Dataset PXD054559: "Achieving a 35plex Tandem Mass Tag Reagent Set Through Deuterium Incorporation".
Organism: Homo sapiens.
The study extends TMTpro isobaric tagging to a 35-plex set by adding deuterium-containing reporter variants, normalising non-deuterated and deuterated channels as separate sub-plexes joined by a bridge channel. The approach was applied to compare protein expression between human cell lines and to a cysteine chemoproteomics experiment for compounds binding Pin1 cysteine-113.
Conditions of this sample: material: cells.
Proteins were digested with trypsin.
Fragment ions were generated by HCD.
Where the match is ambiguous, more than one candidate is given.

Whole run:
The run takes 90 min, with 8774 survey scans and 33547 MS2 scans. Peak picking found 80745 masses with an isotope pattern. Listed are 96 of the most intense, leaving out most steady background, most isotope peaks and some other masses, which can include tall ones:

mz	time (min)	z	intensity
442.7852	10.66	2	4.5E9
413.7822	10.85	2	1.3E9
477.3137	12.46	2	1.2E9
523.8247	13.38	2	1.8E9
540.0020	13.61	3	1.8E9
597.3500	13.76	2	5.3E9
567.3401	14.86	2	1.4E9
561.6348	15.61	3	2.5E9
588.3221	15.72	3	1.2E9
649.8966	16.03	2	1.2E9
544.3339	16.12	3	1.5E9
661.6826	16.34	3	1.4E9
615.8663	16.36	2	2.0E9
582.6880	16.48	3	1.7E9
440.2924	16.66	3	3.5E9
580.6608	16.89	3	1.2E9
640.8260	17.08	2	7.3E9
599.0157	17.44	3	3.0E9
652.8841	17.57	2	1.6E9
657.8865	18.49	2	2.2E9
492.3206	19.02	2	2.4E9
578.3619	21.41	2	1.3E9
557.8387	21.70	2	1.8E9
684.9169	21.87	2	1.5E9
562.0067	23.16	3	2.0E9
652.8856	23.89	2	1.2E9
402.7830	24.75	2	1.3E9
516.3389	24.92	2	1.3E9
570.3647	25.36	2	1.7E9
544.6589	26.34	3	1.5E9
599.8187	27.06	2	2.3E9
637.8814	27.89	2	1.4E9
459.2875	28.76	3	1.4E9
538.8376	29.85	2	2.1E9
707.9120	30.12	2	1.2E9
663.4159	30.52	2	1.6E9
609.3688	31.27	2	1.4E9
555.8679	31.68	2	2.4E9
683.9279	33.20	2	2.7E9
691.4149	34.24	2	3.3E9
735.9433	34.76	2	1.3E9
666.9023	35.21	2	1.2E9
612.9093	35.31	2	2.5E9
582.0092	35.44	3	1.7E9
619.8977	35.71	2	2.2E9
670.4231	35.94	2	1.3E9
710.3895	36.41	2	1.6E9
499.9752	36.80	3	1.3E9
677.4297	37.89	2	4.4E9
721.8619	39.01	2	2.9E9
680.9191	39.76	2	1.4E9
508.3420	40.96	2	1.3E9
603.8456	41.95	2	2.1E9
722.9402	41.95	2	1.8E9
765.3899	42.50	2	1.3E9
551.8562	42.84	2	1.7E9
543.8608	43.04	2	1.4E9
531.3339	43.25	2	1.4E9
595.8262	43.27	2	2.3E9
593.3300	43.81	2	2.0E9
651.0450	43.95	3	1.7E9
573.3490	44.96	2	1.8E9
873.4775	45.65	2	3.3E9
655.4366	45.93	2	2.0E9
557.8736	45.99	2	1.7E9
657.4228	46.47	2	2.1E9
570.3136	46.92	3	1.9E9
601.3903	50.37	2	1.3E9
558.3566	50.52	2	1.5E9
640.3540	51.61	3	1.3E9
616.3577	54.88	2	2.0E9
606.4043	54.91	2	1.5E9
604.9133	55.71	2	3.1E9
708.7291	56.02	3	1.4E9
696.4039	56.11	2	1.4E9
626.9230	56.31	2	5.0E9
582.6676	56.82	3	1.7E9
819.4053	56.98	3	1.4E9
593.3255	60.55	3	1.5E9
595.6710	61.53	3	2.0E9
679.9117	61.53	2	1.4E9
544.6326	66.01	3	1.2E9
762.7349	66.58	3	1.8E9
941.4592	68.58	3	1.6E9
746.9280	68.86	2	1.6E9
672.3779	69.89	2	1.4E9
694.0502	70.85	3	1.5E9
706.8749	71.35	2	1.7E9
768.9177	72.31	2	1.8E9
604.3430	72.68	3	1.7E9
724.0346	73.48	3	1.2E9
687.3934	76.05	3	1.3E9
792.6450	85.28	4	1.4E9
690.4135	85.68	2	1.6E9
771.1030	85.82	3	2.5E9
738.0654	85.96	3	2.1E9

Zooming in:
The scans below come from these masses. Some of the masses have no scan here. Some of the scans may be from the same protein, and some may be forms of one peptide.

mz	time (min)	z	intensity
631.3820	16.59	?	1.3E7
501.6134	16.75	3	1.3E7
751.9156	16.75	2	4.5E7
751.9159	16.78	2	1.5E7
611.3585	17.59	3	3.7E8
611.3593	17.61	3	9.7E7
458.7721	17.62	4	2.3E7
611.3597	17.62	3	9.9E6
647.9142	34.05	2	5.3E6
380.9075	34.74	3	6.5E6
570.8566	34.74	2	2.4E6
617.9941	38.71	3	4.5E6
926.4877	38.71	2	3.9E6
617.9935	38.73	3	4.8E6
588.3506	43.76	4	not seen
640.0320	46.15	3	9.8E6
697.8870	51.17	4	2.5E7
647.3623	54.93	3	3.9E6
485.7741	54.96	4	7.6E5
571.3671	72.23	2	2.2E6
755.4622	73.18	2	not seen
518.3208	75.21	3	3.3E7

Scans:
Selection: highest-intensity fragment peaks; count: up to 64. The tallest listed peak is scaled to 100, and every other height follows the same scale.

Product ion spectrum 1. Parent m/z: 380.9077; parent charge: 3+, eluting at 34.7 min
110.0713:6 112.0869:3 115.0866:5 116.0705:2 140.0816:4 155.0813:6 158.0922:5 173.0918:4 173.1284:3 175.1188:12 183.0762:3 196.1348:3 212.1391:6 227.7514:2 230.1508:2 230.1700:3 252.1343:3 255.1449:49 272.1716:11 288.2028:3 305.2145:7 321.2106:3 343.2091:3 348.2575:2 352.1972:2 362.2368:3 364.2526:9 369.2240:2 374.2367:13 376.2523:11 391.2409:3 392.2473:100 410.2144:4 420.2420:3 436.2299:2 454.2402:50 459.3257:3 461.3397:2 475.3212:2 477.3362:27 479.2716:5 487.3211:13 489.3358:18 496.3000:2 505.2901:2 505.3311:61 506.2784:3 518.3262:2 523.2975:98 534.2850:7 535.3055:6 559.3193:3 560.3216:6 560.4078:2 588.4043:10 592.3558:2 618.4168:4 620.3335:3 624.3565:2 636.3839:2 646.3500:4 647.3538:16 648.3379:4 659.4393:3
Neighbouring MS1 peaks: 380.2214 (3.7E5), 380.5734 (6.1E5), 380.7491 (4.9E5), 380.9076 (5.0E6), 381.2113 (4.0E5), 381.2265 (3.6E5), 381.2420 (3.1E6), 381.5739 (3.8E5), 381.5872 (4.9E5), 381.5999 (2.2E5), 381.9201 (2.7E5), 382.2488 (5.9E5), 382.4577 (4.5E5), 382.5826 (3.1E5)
Top candidate: [TMTpro]-SILPT[Dehydrated]APR [0.90]
Peak identities:
110.0713 6 none
112.0869 3 imm. R-NH3
115.0866 5 none
116.0705 2 none
140.0816 4 none
155.0813 6 int T[Dehydrated]A
158.0922 5 y1-NH3
173.0918 4 none
173.1284 3 none
175.1188 12 y1
183.0762 3 none
196.1348 3 none
212.1391 6 none
227.7514 2 none
230.1508 2 none
230.1700 3 none
252.1343 3 int PT[Dehydrated]A
255.1449 49 y2-NH3
272.1716 11 y2
288.2028 3 none
305.2145 7 cleaved tag
321.2106 3 none
343.2091 3 y3
348.2575 2 none
352.1972 2 none
362.2368 3 none
364.2526 9 a1
369.2240 2 none
374.2367 13 none
376.2523 11 none
391.2409 3 none
392.2473 100 b1
410.2144 4 none
420.2420 3 none
436.2299 2 none
454.2402 50 none
459.3257 3 none
461.3397 2 none
475.3212 2 none
477.3362 27 a2
479.2716 5 none
487.3211 13 b2-H2O
489.3358 18 none
496.3000 2 none
505.2901 2 y5-H2O
505.3311 61 b2
506.2784 3 y5-NH3
518.3262 2 none
523.2975 98 y5
534.2850 7 none
535.3055 6 none
559.3193 3 none
560.3216 6 none
560.4078 2 none
588.4043 10 none
592.3558 2 none
618.4168 4 b3
620.3335 3 none
624.3565 2 none
636.3839 2 y6
646.3500 4 none
647.3538 16 none
648.3379 4 none
659.4393 3 none

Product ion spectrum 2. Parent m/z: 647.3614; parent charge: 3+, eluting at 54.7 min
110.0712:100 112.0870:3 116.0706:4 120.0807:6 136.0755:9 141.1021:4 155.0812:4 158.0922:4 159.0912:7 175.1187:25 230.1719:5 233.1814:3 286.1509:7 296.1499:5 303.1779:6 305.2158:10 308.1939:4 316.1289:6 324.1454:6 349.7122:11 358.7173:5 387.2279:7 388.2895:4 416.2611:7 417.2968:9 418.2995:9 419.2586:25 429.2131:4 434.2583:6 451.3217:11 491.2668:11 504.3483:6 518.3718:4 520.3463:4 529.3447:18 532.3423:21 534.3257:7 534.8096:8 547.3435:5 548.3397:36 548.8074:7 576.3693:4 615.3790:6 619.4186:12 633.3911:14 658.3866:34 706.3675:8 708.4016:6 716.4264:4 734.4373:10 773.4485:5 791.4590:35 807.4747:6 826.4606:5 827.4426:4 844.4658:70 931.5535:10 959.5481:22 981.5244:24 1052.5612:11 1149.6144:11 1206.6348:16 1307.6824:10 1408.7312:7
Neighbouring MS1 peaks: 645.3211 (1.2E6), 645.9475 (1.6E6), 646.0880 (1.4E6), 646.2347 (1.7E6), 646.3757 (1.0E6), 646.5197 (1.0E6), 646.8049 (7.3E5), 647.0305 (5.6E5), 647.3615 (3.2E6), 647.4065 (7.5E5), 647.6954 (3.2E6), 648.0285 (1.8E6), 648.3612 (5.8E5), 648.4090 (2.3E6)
Top candidate: [TMTpro]-NLTTGPAHWELLQR [0.99]
Peak identities:
110.0712 100 imm. H
112.0870 3 imm. R-NH3
116.0706 4 none
120.0807 6 none
136.0755 9 none
141.1021 4 none
155.0812 4 int GP
158.0922 4 y1-NH3
159.0912 7 imm. W
175.1187 25 y1
230.1719 5 none
233.1814 3 none
286.1509 7 y2-NH3
296.1499 5 int HW-CO
303.1779 6 y2
305.2158 10 cleaved tag
308.1939 4 none
316.1289 6 int WE
324.1454 6 int HW
349.7122 11 none
358.7173 5 none
387.2279 7 none
388.2895 4 none
416.2611 7 y3
417.2968 9 none
418.2995 9 none
419.2586 25 b1
429.2131 4 int WEL
434.2583 6 none
451.3217 11 none
491.2668 11 y7^2
504.3483 6 a2
518.3718 4 none
520.3463 4 none
529.3447 18 y4
532.3423 21 b2
534.3257 7 none
534.8096 8 none
547.3435 5 none
548.3397 36 none
548.8074 7 b8^2
576.3693 4 none
615.3790 6 b3-H2O
619.4186 12 none
633.3911 14 b3
658.3866 34 y5
706.3675 8 b10^2
708.4016 6 none
716.4264 4 b4-H2O
734.4373 10 b4
773.4485 5 b5-H2O
791.4590 35 b5
807.4747 6 none
826.4606 5 y6-H2O
827.4426 4 y6-NH3
844.4658 70 y6
931.5535 10 a7
959.5481 22 b7
981.5244 24 y7
1052.5612 11 y8
1149.6144 11 y9
1206.6348 16 y10
1307.6824 10 y11
1408.7312 7 y12

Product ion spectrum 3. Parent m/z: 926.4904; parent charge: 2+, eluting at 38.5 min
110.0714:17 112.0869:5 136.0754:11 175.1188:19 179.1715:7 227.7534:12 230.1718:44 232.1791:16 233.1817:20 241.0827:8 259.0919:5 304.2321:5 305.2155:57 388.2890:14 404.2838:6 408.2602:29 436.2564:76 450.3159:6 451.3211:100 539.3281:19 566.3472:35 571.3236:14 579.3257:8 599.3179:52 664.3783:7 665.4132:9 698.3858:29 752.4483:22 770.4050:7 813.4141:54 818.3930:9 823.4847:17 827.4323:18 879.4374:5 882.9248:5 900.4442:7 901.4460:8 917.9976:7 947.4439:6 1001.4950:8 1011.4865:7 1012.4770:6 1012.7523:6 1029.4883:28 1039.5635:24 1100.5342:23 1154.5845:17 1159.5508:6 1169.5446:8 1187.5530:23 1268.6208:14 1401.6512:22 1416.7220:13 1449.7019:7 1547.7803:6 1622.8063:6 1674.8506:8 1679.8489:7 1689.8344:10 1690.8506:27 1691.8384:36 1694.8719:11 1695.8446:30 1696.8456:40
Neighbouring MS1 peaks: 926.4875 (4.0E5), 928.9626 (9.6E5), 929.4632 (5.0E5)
Top candidate: [TMTpro]-MYVDSEASVDK[TMTpro] [0.99]
Peak identities:
110.0714 17 none
112.0869 5 none
136.0754 11 imm. Y
175.1188 19 none
179.1715 7 none
227.7534 12 none
230.1718 44 none
232.1791 16 none
233.1817 20 none
241.0827 8 none
259.0919 5 none
304.2321 5 none
305.2155 57 cleaved tag
388.2890 14 none
404.2838 6 none
408.2602 29 a1
436.2564 76 b1
450.3159 6 none
451.3211 100 y1
539.3281 19 none
566.3472 35 y2
571.3236 14 a2
579.3257 8 none
599.3179 52 b2
664.3783 7 none
665.4132 9 y3
698.3858 29 b3
752.4483 22 y4
770.4050 7 none
813.4141 54 b4
818.3930 9 none
823.4847 17 y5
827.4323 18 none
879.4374 5 none
882.9248 5 none
900.4442 7 b5
901.4460 8 none
917.9976 7 none
947.4439 6 none
1001.4950 8 a6
1011.4865 7 b6-H2O
1012.4770 6 none
1012.7523 6 none
1029.4883 28 b6
1039.5635 24 y7
1100.5342 23 b7
1154.5845 17 y8
1159.5508 6 none
1169.5446 8 b8-H2O
1187.5530 23 b8
1268.6208 14 b9-H2O
1401.6512 22 b10
1416.7220 13 y10
1449.7019 7 none
1547.7803 6 none
1622.8063 6 none
1674.8506 8 none
1679.8489 7 none
1689.8344 10 none
1690.8506 27 none
1691.8384 36 none
1694.8719 11 none
1695.8446 30 none
1696.8456 40 none

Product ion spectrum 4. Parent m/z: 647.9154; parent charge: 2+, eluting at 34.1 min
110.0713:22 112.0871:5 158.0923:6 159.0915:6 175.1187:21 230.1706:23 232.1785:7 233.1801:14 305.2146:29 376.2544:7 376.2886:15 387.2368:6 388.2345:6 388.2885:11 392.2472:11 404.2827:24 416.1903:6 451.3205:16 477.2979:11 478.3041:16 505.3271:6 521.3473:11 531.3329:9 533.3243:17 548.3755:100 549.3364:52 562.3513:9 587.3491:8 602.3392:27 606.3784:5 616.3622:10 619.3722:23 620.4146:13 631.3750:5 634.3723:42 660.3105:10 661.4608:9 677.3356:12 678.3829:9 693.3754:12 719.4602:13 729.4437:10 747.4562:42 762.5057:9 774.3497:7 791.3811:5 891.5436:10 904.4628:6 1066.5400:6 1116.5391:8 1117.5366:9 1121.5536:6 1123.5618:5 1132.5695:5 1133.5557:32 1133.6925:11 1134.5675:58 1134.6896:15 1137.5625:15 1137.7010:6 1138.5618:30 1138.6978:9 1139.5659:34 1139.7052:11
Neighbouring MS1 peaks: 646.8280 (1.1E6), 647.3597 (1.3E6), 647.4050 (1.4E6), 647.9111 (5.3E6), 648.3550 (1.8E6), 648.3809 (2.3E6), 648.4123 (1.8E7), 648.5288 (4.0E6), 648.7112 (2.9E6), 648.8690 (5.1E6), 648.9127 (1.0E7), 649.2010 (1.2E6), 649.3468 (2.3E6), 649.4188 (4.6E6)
Top candidate: no reliable match

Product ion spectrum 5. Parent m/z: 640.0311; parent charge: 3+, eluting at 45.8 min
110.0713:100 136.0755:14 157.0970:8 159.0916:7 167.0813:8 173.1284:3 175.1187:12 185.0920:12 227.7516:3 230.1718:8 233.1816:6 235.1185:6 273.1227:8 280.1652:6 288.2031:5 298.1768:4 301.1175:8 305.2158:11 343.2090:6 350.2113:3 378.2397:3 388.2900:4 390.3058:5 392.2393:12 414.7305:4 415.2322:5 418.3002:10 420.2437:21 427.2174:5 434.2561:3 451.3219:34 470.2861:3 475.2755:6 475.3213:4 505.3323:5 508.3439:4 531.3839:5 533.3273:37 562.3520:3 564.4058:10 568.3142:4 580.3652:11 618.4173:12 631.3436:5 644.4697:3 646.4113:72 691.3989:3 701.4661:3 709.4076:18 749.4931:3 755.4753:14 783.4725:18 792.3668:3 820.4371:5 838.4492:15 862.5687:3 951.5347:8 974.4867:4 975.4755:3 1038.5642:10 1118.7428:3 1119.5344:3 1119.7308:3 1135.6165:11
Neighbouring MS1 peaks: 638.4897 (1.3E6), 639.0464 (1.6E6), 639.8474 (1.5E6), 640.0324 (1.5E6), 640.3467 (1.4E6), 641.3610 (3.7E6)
Top candidate: [TMTpro]-DLLHPSLEEEK[TMTpro] [0.99]
Peak identities:
110.0713 100 imm. H
136.0755 14 none
157.0970 8 int PS-CO
159.0916 7 none
167.0813 8 int PS-H2O
173.1284 3 none
175.1187 12 none
185.0920 12 int PS
227.7516 3 none
230.1718 8 none
233.1816 6 none
235.1185 6 int HP
273.1227 8 none
280.1652 6 int PSL-H2O
288.2031 5 none
298.1768 4 int PSL
301.1175 8 none
305.2158 11 cleaved tag
343.2090 6 none
350.2113 3 none
378.2397 3 none
388.2900 4 none
390.3058 5 none
392.2393 12 b4^2
414.7305 4 none
415.2322 5 none
418.3002 10 none
420.2437 21 b1
427.2174 5 int PSLE
434.2561 3 none
451.3219 34 y1
470.2861 3 none
475.2755 6 b6-H2O^2
475.3213 4 none
505.3323 5 a2
508.3439 4 none
531.3839 5 none
533.3273 37 b2
562.3520 3 y2-H2O
564.4058 10 none
568.3142 4 y7^2
580.3652 11 y2
618.4173 12 a3
631.3436 5 none
644.4697 3 none
646.4113 72 b3
691.3989 3 y3-H2O
701.4661 3 none
709.4076 18 y3
749.4931 3 none
755.4753 14 a4
783.4725 18 b4
792.3668 3 none
820.4371 5 y4-H2O
838.4492 15 y4
862.5687 3 none
951.5347 8 y5
974.4867 4 none
975.4755 3 none
1038.5642 10 y6
1118.7428 3 none
1119.5344 3 none
1119.7308 3 none
1135.6165 11 y7

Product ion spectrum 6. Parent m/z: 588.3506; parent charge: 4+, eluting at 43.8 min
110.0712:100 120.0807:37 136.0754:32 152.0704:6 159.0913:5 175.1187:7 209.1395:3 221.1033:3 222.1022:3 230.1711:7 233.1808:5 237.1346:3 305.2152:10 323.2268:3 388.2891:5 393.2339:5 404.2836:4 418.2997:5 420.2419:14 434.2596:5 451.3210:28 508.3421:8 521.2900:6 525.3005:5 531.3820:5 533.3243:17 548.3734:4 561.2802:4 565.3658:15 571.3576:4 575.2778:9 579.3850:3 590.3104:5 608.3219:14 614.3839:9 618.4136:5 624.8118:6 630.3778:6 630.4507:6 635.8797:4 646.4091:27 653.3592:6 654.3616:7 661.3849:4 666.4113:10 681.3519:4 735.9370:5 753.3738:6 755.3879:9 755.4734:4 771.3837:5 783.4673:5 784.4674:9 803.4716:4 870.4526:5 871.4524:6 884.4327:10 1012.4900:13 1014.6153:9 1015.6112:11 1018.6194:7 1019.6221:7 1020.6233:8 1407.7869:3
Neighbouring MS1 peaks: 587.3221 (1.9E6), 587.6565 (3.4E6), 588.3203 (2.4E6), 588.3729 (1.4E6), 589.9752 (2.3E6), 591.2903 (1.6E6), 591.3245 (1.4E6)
Compared with scan 5, the neutral mass is about 432.30 Da heavier. Shared peaks include that scan's b1, b2, b3, b4 and y1. Shifted by that mass, divided by the ion's charge: scan 5's y7^2 to 784.4674 (y8^2 here).
Top candidate: [TMTpro]-DLLHPSLEEEK[TMTpro]K[TMTpro] [0.99]
Peak identities:
110.0712 100 imm. H
120.0807 37 none
136.0754 32 none
152.0704 6 none
159.0913 5 none
175.1187 7 none
209.1395 3 none
221.1033 3 none
222.1022 3 none
230.1711 7 none
233.1808 5 none
237.1346 3 none
305.2152 10 cleaved tag
323.2268 3 none
388.2891 5 none
393.2339 5 none
404.2836 4 none
418.2997 5 none
420.2419 14 b1
434.2596 5 none
451.3210 28 y1
508.3421 8 none
521.2900 6 none
525.3005 5 none
531.3820 5 none
533.3243 17 b2
548.3734 4 none
561.2802 4 none
565.3658 15 none
571.3576 4 y4^2
575.2778 9 none
579.3850 3 none
590.3104 5 none
608.3219 14 none
614.3839 9 none
618.4136 5 a3
624.8118 6 none
630.3778 6 none
630.4507 6 none
635.8797 4 y5^2
646.4091 27 b3
653.3592 6 none
654.3616 7 none
661.3849 4 none
666.4113 10 none
681.3519 4 none
735.9370 5 y7^2
753.3738 6 none
755.3879 9 none
755.4734 4 a4
771.3837 5 none
783.4673 5 b4
784.4674 9 y8^2
803.4716 4 none
870.4526 5 none
871.4524 6 none
884.4327 10 none
1012.4900 13 none
1014.6153 9 none
1015.6112 11 none
1018.6194 7 none
1019.6221 7 none
1020.6233 8 none
1407.7869 3 none

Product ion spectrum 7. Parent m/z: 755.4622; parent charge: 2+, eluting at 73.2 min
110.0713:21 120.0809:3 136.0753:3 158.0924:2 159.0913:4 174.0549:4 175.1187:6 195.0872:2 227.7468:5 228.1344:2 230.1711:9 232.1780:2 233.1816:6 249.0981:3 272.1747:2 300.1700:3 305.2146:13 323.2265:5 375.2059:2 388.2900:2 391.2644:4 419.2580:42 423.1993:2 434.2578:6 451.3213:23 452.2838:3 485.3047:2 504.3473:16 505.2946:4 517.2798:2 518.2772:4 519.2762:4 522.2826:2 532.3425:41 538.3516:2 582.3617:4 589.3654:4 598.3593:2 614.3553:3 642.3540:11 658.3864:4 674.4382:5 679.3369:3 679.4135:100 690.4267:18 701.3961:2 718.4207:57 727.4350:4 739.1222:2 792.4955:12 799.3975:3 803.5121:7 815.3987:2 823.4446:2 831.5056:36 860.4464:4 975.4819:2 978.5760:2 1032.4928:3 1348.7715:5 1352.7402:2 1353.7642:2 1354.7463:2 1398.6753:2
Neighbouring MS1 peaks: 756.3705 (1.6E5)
Top candidate: [TMTpro]-NIWIPMK[TMTpro] [0.99]
Peak identities:
110.0713 21 none
120.0809 3 none
136.0753 3 none
158.0924 2 none
159.0913 4 imm. W
174.0549 4 none
175.1187 6 none
195.0872 2 none
227.7468 5 none
228.1344 2 none
230.1711 9 none
232.1780 2 none
233.1816 6 none
249.0981 3 none
272.1747 2 int IW-CO
300.1700 3 int IW
305.2146 13 cleaved tag
323.2265 5 none
375.2059 2 none
388.2900 2 none
391.2644 4 a1
419.2580 42 b1
423.1993 2 none
434.2578 6 none
451.3213 23 y1
452.2838 3 none
485.3047 2 none
504.3473 16 a2
505.2946 4 none
517.2798 2 none
518.2772 4 none
519.2762 4 none
522.2826 2 none
532.3425 41 b2
538.3516 2 none
582.3617 4 y2
589.3654 4 none
598.3593 2 none
614.3553 3 none
642.3540 11 none
658.3864 4 none
674.4382 5 none
679.3369 3 none
679.4135 100 y3
690.4267 18 a3
701.3961 2 b3-NH3
718.4207 57 b3
727.4350 4 none
739.1222 2 none
792.4955 12 y4
799.3975 3 none
803.5121 7 a4
815.3987 2 none
823.4446 2 none
831.5056 36 b4
860.4464 4 none
975.4819 2 none
978.5760 2 y5
1032.4928 3 none
1348.7715 5 none
1352.7402 2 none
1353.7642 2 none
1354.7463 2 none
1398.6753 2 none

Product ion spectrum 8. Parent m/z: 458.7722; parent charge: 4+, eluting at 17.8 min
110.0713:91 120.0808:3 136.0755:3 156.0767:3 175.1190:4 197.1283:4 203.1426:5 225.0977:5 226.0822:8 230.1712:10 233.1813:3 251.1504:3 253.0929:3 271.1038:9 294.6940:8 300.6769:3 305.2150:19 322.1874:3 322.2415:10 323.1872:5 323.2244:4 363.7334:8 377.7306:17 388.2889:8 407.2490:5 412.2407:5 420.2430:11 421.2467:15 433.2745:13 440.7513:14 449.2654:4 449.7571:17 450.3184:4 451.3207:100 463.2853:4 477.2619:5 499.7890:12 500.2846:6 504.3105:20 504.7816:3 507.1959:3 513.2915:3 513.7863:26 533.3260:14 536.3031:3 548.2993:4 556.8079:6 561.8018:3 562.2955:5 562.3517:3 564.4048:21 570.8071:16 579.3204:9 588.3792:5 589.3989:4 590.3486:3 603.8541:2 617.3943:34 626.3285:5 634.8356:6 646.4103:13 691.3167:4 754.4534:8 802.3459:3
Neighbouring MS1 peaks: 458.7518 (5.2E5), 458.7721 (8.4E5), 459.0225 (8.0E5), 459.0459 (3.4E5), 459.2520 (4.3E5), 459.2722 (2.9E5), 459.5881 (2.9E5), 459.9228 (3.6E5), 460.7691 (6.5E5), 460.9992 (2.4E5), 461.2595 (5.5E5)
Top candidate: [TMTpro]-QALHSGQNQLK[TMTpro] [0.99]
Peak identities:
110.0713 91 imm. H
120.0808 3 none
136.0755 3 none
156.0767 3 none
175.1190 4 none
197.1283 4 none
203.1426 5 none
225.0977 5 int HS
226.0822 8 none
230.1712 10 none
233.1813 3 none
251.1504 3 int LH
253.0929 3 none
271.1038 9 none
294.6940 8 none
300.6769 3 none
305.2150 19 cleaved tag
322.1874 3 int ALH
322.2415 10 none
323.1872 5 none
323.2244 4 none
363.7334 8 none
377.7306 17 b4^2
388.2889 8 none
407.2490 5 none
412.2407 5 b5-H2O^2
420.2430 11 none
421.2467 15 b5^2
433.2745 13 b1
440.7513 14 b6-H2O^2
449.2654 4 none
449.7571 17 b6^2
450.3184 4 none
451.3207 100 y1
463.2853 4 none
477.2619 5 none
499.7890 12 none
500.2846 6 none
504.3105 20 b2
504.7816 3 b7-H2O^2
507.1959 3 none
513.2915 3 none
513.7863 26 b7^2
533.3260 14 none
536.3031 3 none
548.2993 4 none
556.8079 6 none
561.8018 3 b8-H2O^2
562.2955 5 b8-NH3^2
562.3517 3 none
564.4048 21 y2
570.8071 16 b8^2
579.3204 9 none
588.3792 5 none
589.3989 4 a3
590.3486 3 none
603.8541 2 none
617.3943 34 b3
626.3285 5 b9-NH3^2
634.8356 6 b9^2
646.4103 13 none
691.3167 4 none
754.4534 8 b4
802.3459 3 none

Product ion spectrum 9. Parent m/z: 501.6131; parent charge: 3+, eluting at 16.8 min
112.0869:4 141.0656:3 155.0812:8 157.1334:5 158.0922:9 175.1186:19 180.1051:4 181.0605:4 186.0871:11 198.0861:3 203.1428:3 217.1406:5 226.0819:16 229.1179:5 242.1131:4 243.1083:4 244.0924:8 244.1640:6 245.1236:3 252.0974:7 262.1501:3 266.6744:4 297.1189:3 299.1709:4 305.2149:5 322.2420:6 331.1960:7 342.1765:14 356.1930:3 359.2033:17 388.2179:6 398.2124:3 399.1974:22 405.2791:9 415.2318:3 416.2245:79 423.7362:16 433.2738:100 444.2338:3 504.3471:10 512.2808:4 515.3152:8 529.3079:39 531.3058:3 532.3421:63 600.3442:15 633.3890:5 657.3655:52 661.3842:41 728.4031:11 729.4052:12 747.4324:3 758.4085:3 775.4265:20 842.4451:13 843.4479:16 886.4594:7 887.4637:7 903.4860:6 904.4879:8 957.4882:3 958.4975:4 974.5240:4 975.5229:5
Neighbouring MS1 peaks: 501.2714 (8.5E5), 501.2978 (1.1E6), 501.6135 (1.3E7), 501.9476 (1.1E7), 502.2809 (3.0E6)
Top candidate: [TMTpro]-QVENAGAIGPSR [0.99]
Peak identities:
112.0869 4 imm. R-NH3
141.0656 3 none
155.0812 8 int GP
157.1334 5 none
158.0922 9 y1-NH3
175.1186 19 y1
180.1051 4 y3^2
181.0605 4 none
186.0871 11 int NA
198.0861 3 none
203.1428 3 none
217.1406 5 none
226.0819 16 int EN-H2O
229.1179 5 int VE
242.1131 4 int GPS
243.1083 4 int NAG
244.0924 8 int EN
244.1640 6 none
245.1236 3 y2-NH3
252.0974 7 none
262.1501 3 y2
266.6744 4 none
297.1189 3 none
299.1709 4 int GAIG
305.2149 5 cleaved tag
322.2420 6 none
331.1960 7 none
342.1765 14 y3-NH3
356.1930 3 y8-NH3^2
359.2033 17 y3
388.2179 6 none
398.2124 3 y4-H2O
399.1974 22 y4-NH3
405.2791 9 a1
415.2318 3 none
416.2245 79 y4
423.7362 16 none
433.2738 100 b1
444.2338 3 none
504.3471 10 a2
512.2808 4 y5-NH3
515.3152 8 b2-NH3
529.3079 39 y5
531.3058 3 none
532.3421 63 b2
600.3442 15 y6
633.3890 5 a3
657.3655 52 y7
661.3842 41 b3
728.4031 11 y8
729.4052 12 none
747.4324 3 a4
758.4085 3 none
775.4265 20 b4
842.4451 13 y9
843.4479 16 none
886.4594 7 b6-NH3
887.4637 7 b6-NH3 iso1
903.4860 6 b6
904.4879 8 none
957.4882 3 b7-NH3
958.4975 4 none
974.5240 4 b7
975.5229 5 none

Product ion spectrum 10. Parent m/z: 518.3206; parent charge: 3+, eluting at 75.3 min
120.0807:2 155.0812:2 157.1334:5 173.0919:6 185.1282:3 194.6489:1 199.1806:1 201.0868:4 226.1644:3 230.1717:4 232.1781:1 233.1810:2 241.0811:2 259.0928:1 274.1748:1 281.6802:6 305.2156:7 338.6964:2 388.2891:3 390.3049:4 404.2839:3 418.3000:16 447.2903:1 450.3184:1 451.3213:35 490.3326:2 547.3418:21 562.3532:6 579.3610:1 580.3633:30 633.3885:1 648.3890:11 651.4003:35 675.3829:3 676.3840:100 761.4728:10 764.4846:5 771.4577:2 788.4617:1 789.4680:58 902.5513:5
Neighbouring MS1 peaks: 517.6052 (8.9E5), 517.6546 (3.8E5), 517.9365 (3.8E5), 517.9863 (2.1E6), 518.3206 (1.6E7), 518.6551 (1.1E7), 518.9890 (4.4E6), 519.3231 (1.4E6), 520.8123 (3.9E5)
Top candidate: [TMTpro]-IEELLAEK[TMTpro] [0.99]
Peak identities:
120.0807 2 none
155.0812 2 none
157.1334 5 int LA-CO
173.0919 6 int AE-CO
185.1282 3 int LA
194.6489 1 none
199.1806 1 none
201.0868 4 int AE
226.1644 3 y1^2
230.1717 4 none
232.1781 1 none
233.1810 2 none
241.0811 2 int EE-H2O
259.0928 1 int EE
274.1748 1 none
281.6802 6 y2-H2O^2
305.2156 7 cleaved tag
338.6964 2 none
388.2891 3 none
390.3049 4 a1
404.2839 3 none
418.3000 16 b1
447.2903 1 none
450.3184 1 none
451.3213 35 y1
490.3326 2 none
547.3418 21 b2
562.3532 6 y2-H2O
579.3610 1 none
580.3633 30 y2
633.3885 1 y3-H2O
648.3890 11 a3
651.4003 35 y3
675.3829 3 none
676.3840 100 b3
761.4728 10 a4
764.4846 5 y4
771.4577 2 b4-H2O
788.4617 1 none
789.4680 58 b4
902.5513 5 b5

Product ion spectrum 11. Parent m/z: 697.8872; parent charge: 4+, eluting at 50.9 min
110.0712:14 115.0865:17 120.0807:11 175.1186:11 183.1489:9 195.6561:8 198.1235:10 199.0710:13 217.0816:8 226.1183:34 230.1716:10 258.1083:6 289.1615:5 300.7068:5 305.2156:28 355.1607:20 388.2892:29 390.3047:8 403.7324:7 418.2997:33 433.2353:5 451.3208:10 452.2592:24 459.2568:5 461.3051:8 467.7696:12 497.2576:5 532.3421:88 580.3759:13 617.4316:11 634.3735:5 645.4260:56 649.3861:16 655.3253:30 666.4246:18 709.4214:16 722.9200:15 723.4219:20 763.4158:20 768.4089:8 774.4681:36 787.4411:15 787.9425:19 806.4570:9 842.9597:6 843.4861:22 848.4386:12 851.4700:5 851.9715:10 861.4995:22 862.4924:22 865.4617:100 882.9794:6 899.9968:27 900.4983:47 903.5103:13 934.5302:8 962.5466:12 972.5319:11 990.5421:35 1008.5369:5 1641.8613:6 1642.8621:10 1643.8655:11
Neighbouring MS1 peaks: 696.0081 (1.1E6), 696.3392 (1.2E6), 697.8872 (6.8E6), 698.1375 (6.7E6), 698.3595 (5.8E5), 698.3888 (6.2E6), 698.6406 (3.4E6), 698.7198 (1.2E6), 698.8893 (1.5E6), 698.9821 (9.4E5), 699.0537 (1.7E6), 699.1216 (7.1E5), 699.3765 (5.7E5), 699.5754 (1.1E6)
Top candidate: [TMTpro]-INLESEPQEFK[TMTpro]PIGTAHNR [0.99]
Peak identities:
110.0712 14 imm. H
115.0865 17 none
120.0807 11 imm. F
175.1186 11 y1
183.1489 9 none
195.6561 8 none
198.1235 10 int PQ-CO
199.0710 13 int ES-H2O
217.0816 8 int ES
226.1183 34 int PQ
230.1716 10 none
258.1083 6 int QE
289.1615 5 y2
300.7068 5 none
305.2156 28 cleaved tag
355.1607 20 int EPQ
388.2892 29 none
390.3047 8 a1
403.7324 7 none
418.2997 33 b1
433.2353 5 y8^2
451.3208 10 none
452.2592 24 none
459.2568 5 none
461.3051 8 none
467.7696 12 none
497.2576 5 y4
532.3421 88 b2
580.3759 13 int FK[TMTpro]
617.4316 11 a3
634.3735 5 none
645.4260 56 b3
649.3861 16 y9^2
655.3253 30 y6
666.4246 18 none
709.4214 16 int EFK[TMTpro]
722.9200 15 y10^2
723.4219 20 y10^2 iso1
763.4158 20 none
768.4089 8 y7
774.4681 36 b4
787.4411 15 y11^2
787.9425 19 y11^2 iso1
806.4570 9 none
842.9597 6 y12-NH3^2
843.4861 22 b5-H2O
848.4386 12 y8-NH3
851.4700 5 y12^2
851.9715 10 y12^2 iso1
861.4995 22 b5
862.4924 22 none
865.4617 100 y8
882.9794 6 none
899.9968 27 y13^2
900.4983 47 y13^2 iso1
903.5103 13 none
934.5302 8 int PQEFK[TMTpro]
962.5466 12 a6
972.5319 11 b6-H2O
990.5421 35 b6
1008.5369 5 none
1641.8613 6 none
1642.8621 10 none
1643.8655 11 none

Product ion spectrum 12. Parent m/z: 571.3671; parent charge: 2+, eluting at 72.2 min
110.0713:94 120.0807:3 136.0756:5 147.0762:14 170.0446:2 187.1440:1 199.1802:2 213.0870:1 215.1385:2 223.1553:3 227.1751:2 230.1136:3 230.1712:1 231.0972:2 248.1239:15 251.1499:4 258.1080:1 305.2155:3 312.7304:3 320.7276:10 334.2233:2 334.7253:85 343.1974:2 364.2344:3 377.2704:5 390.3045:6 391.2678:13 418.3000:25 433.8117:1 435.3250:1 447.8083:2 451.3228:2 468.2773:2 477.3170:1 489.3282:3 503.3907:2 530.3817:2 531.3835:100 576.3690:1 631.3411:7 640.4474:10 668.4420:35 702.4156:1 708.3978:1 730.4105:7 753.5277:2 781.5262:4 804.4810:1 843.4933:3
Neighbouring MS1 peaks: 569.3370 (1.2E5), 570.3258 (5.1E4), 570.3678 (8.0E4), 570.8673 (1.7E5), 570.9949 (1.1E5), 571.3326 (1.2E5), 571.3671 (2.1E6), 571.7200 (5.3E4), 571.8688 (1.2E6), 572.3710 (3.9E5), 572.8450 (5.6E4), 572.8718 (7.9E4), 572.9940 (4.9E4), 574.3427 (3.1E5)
Top candidate: [TMTpro]-ILHLLTQ [0.98]
Peak identities:
110.0713 94 imm. H
120.0807 3 none
136.0756 5 none
147.0762 14 y1
170.0446 2 none
187.1440 1 int LT-CO
199.1802 2 int LL-CO
213.0870 1 none
215.1385 2 int LT
223.1553 3 int LH-CO
227.1751 2 int LL
230.1136 3 y2-H2O
230.1712 1 none
231.0972 2 y2-NH3
248.1239 15 y2
251.1499 4 int LH
258.1080 1 none
305.2155 3 cleaved tag
312.7304 3 none
320.7276 10 none
334.2233 2 none
334.7253 85 none
343.1974 2 y3-H2O
364.2344 3 int LHL
377.2704 5 none
390.3045 6 a1
391.2678 13 b4^2
418.3000 25 b1
433.8117 1 none
435.3250 1 none
447.8083 2 b5^2
451.3228 2 none
468.2773 2 none
477.3170 1 int LHLL
489.3282 3 b6-H2O^2
503.3907 2 a2
530.3817 2 none
531.3835 100 b2
576.3690 1 none
631.3411 7 none
640.4474 10 a3
668.4420 35 b3
702.4156 1 none
708.3978 1 none
730.4105 7 none
753.5277 2 a4
781.5262 4 b4
804.4810 1 none
843.4933 3 none

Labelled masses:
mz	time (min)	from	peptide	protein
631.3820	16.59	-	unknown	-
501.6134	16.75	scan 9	[TMTpro]-QVENAGAIGPSR	SEPTIN9
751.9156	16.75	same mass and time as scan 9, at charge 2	[TMTpro]-QVENAGAIGPSR	SEPTIN9
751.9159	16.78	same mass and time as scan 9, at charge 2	[TMTpro]-QVENAGAIGPSR	SEPTIN9
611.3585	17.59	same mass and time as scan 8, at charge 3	[TMTpro]-QALHSGQNQLK[TMTpro]	ALDH18A1
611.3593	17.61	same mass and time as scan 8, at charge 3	[TMTpro]-QALHSGQNQLK[TMTpro]	ALDH18A1
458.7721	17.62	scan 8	[TMTpro]-QALHSGQNQLK[TMTpro]	ALDH18A1
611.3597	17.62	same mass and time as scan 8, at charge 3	[TMTpro]-QALHSGQNQLK[TMTpro]	ALDH18A1
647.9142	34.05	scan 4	unknown	-
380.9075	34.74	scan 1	[TMTpro]-SILPT[Dehydrated]APR	EIF4B
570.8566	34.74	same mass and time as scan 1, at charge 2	[TMTpro]-SILPT[Dehydrated]APR	EIF4B
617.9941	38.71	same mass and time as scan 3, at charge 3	[TMTpro]-MYVDSEASVDK[TMTpro]	ALDH18A1
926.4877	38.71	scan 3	[TMTpro]-MYVDSEASVDK[TMTpro]	ALDH18A1
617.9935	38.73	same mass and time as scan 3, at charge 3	[TMTpro]-MYVDSEASVDK[TMTpro]	ALDH18A1
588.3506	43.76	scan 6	[TMTpro]-DLLHPSLEEEK[TMTpro]K[TMTpro]	RPS27L
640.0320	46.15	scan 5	[TMTpro]-DLLHPSLEEEK[TMTpro]	RPS27L
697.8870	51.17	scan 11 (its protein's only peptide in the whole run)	[TMTpro]-INLESEPQEFK[TMTpro]PIGTAHNR	PDLIM3 (or a close relative) (rests on one peptide)
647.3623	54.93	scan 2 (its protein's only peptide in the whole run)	[TMTpro]-NLTTGPAHWELLQR	NIT2 (rests on one peptide)
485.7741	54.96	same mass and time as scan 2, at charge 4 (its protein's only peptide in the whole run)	[TMTpro]-NLTTGPAHWELLQR	NIT2 (rests on one peptide)
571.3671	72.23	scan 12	[TMTpro]-ILHLLTQ	ALDH18A1
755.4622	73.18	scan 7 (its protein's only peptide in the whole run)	[TMTpro]-NIWIPMK[TMTpro]	ATP5MJ (rests on one peptide)
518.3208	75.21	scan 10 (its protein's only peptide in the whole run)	[TMTpro]-IEELLAEK[TMTpro]	UBA3 (rests on one peptide)

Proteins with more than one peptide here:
- Scans 3, 8 and 12: 3 peptides of Delta-1-pyrroline-5-carboxylate synthase (ALDH18A1, P54886). These scans cover residues 139-149, 515-521 and 586-596 of its 795 residues.
- Scans 5 and 6: 2 peptides of Ribosomal protein eS27-like (RPS27L, Q71UM5). These scans cover residues 6-17 of its 84 residues.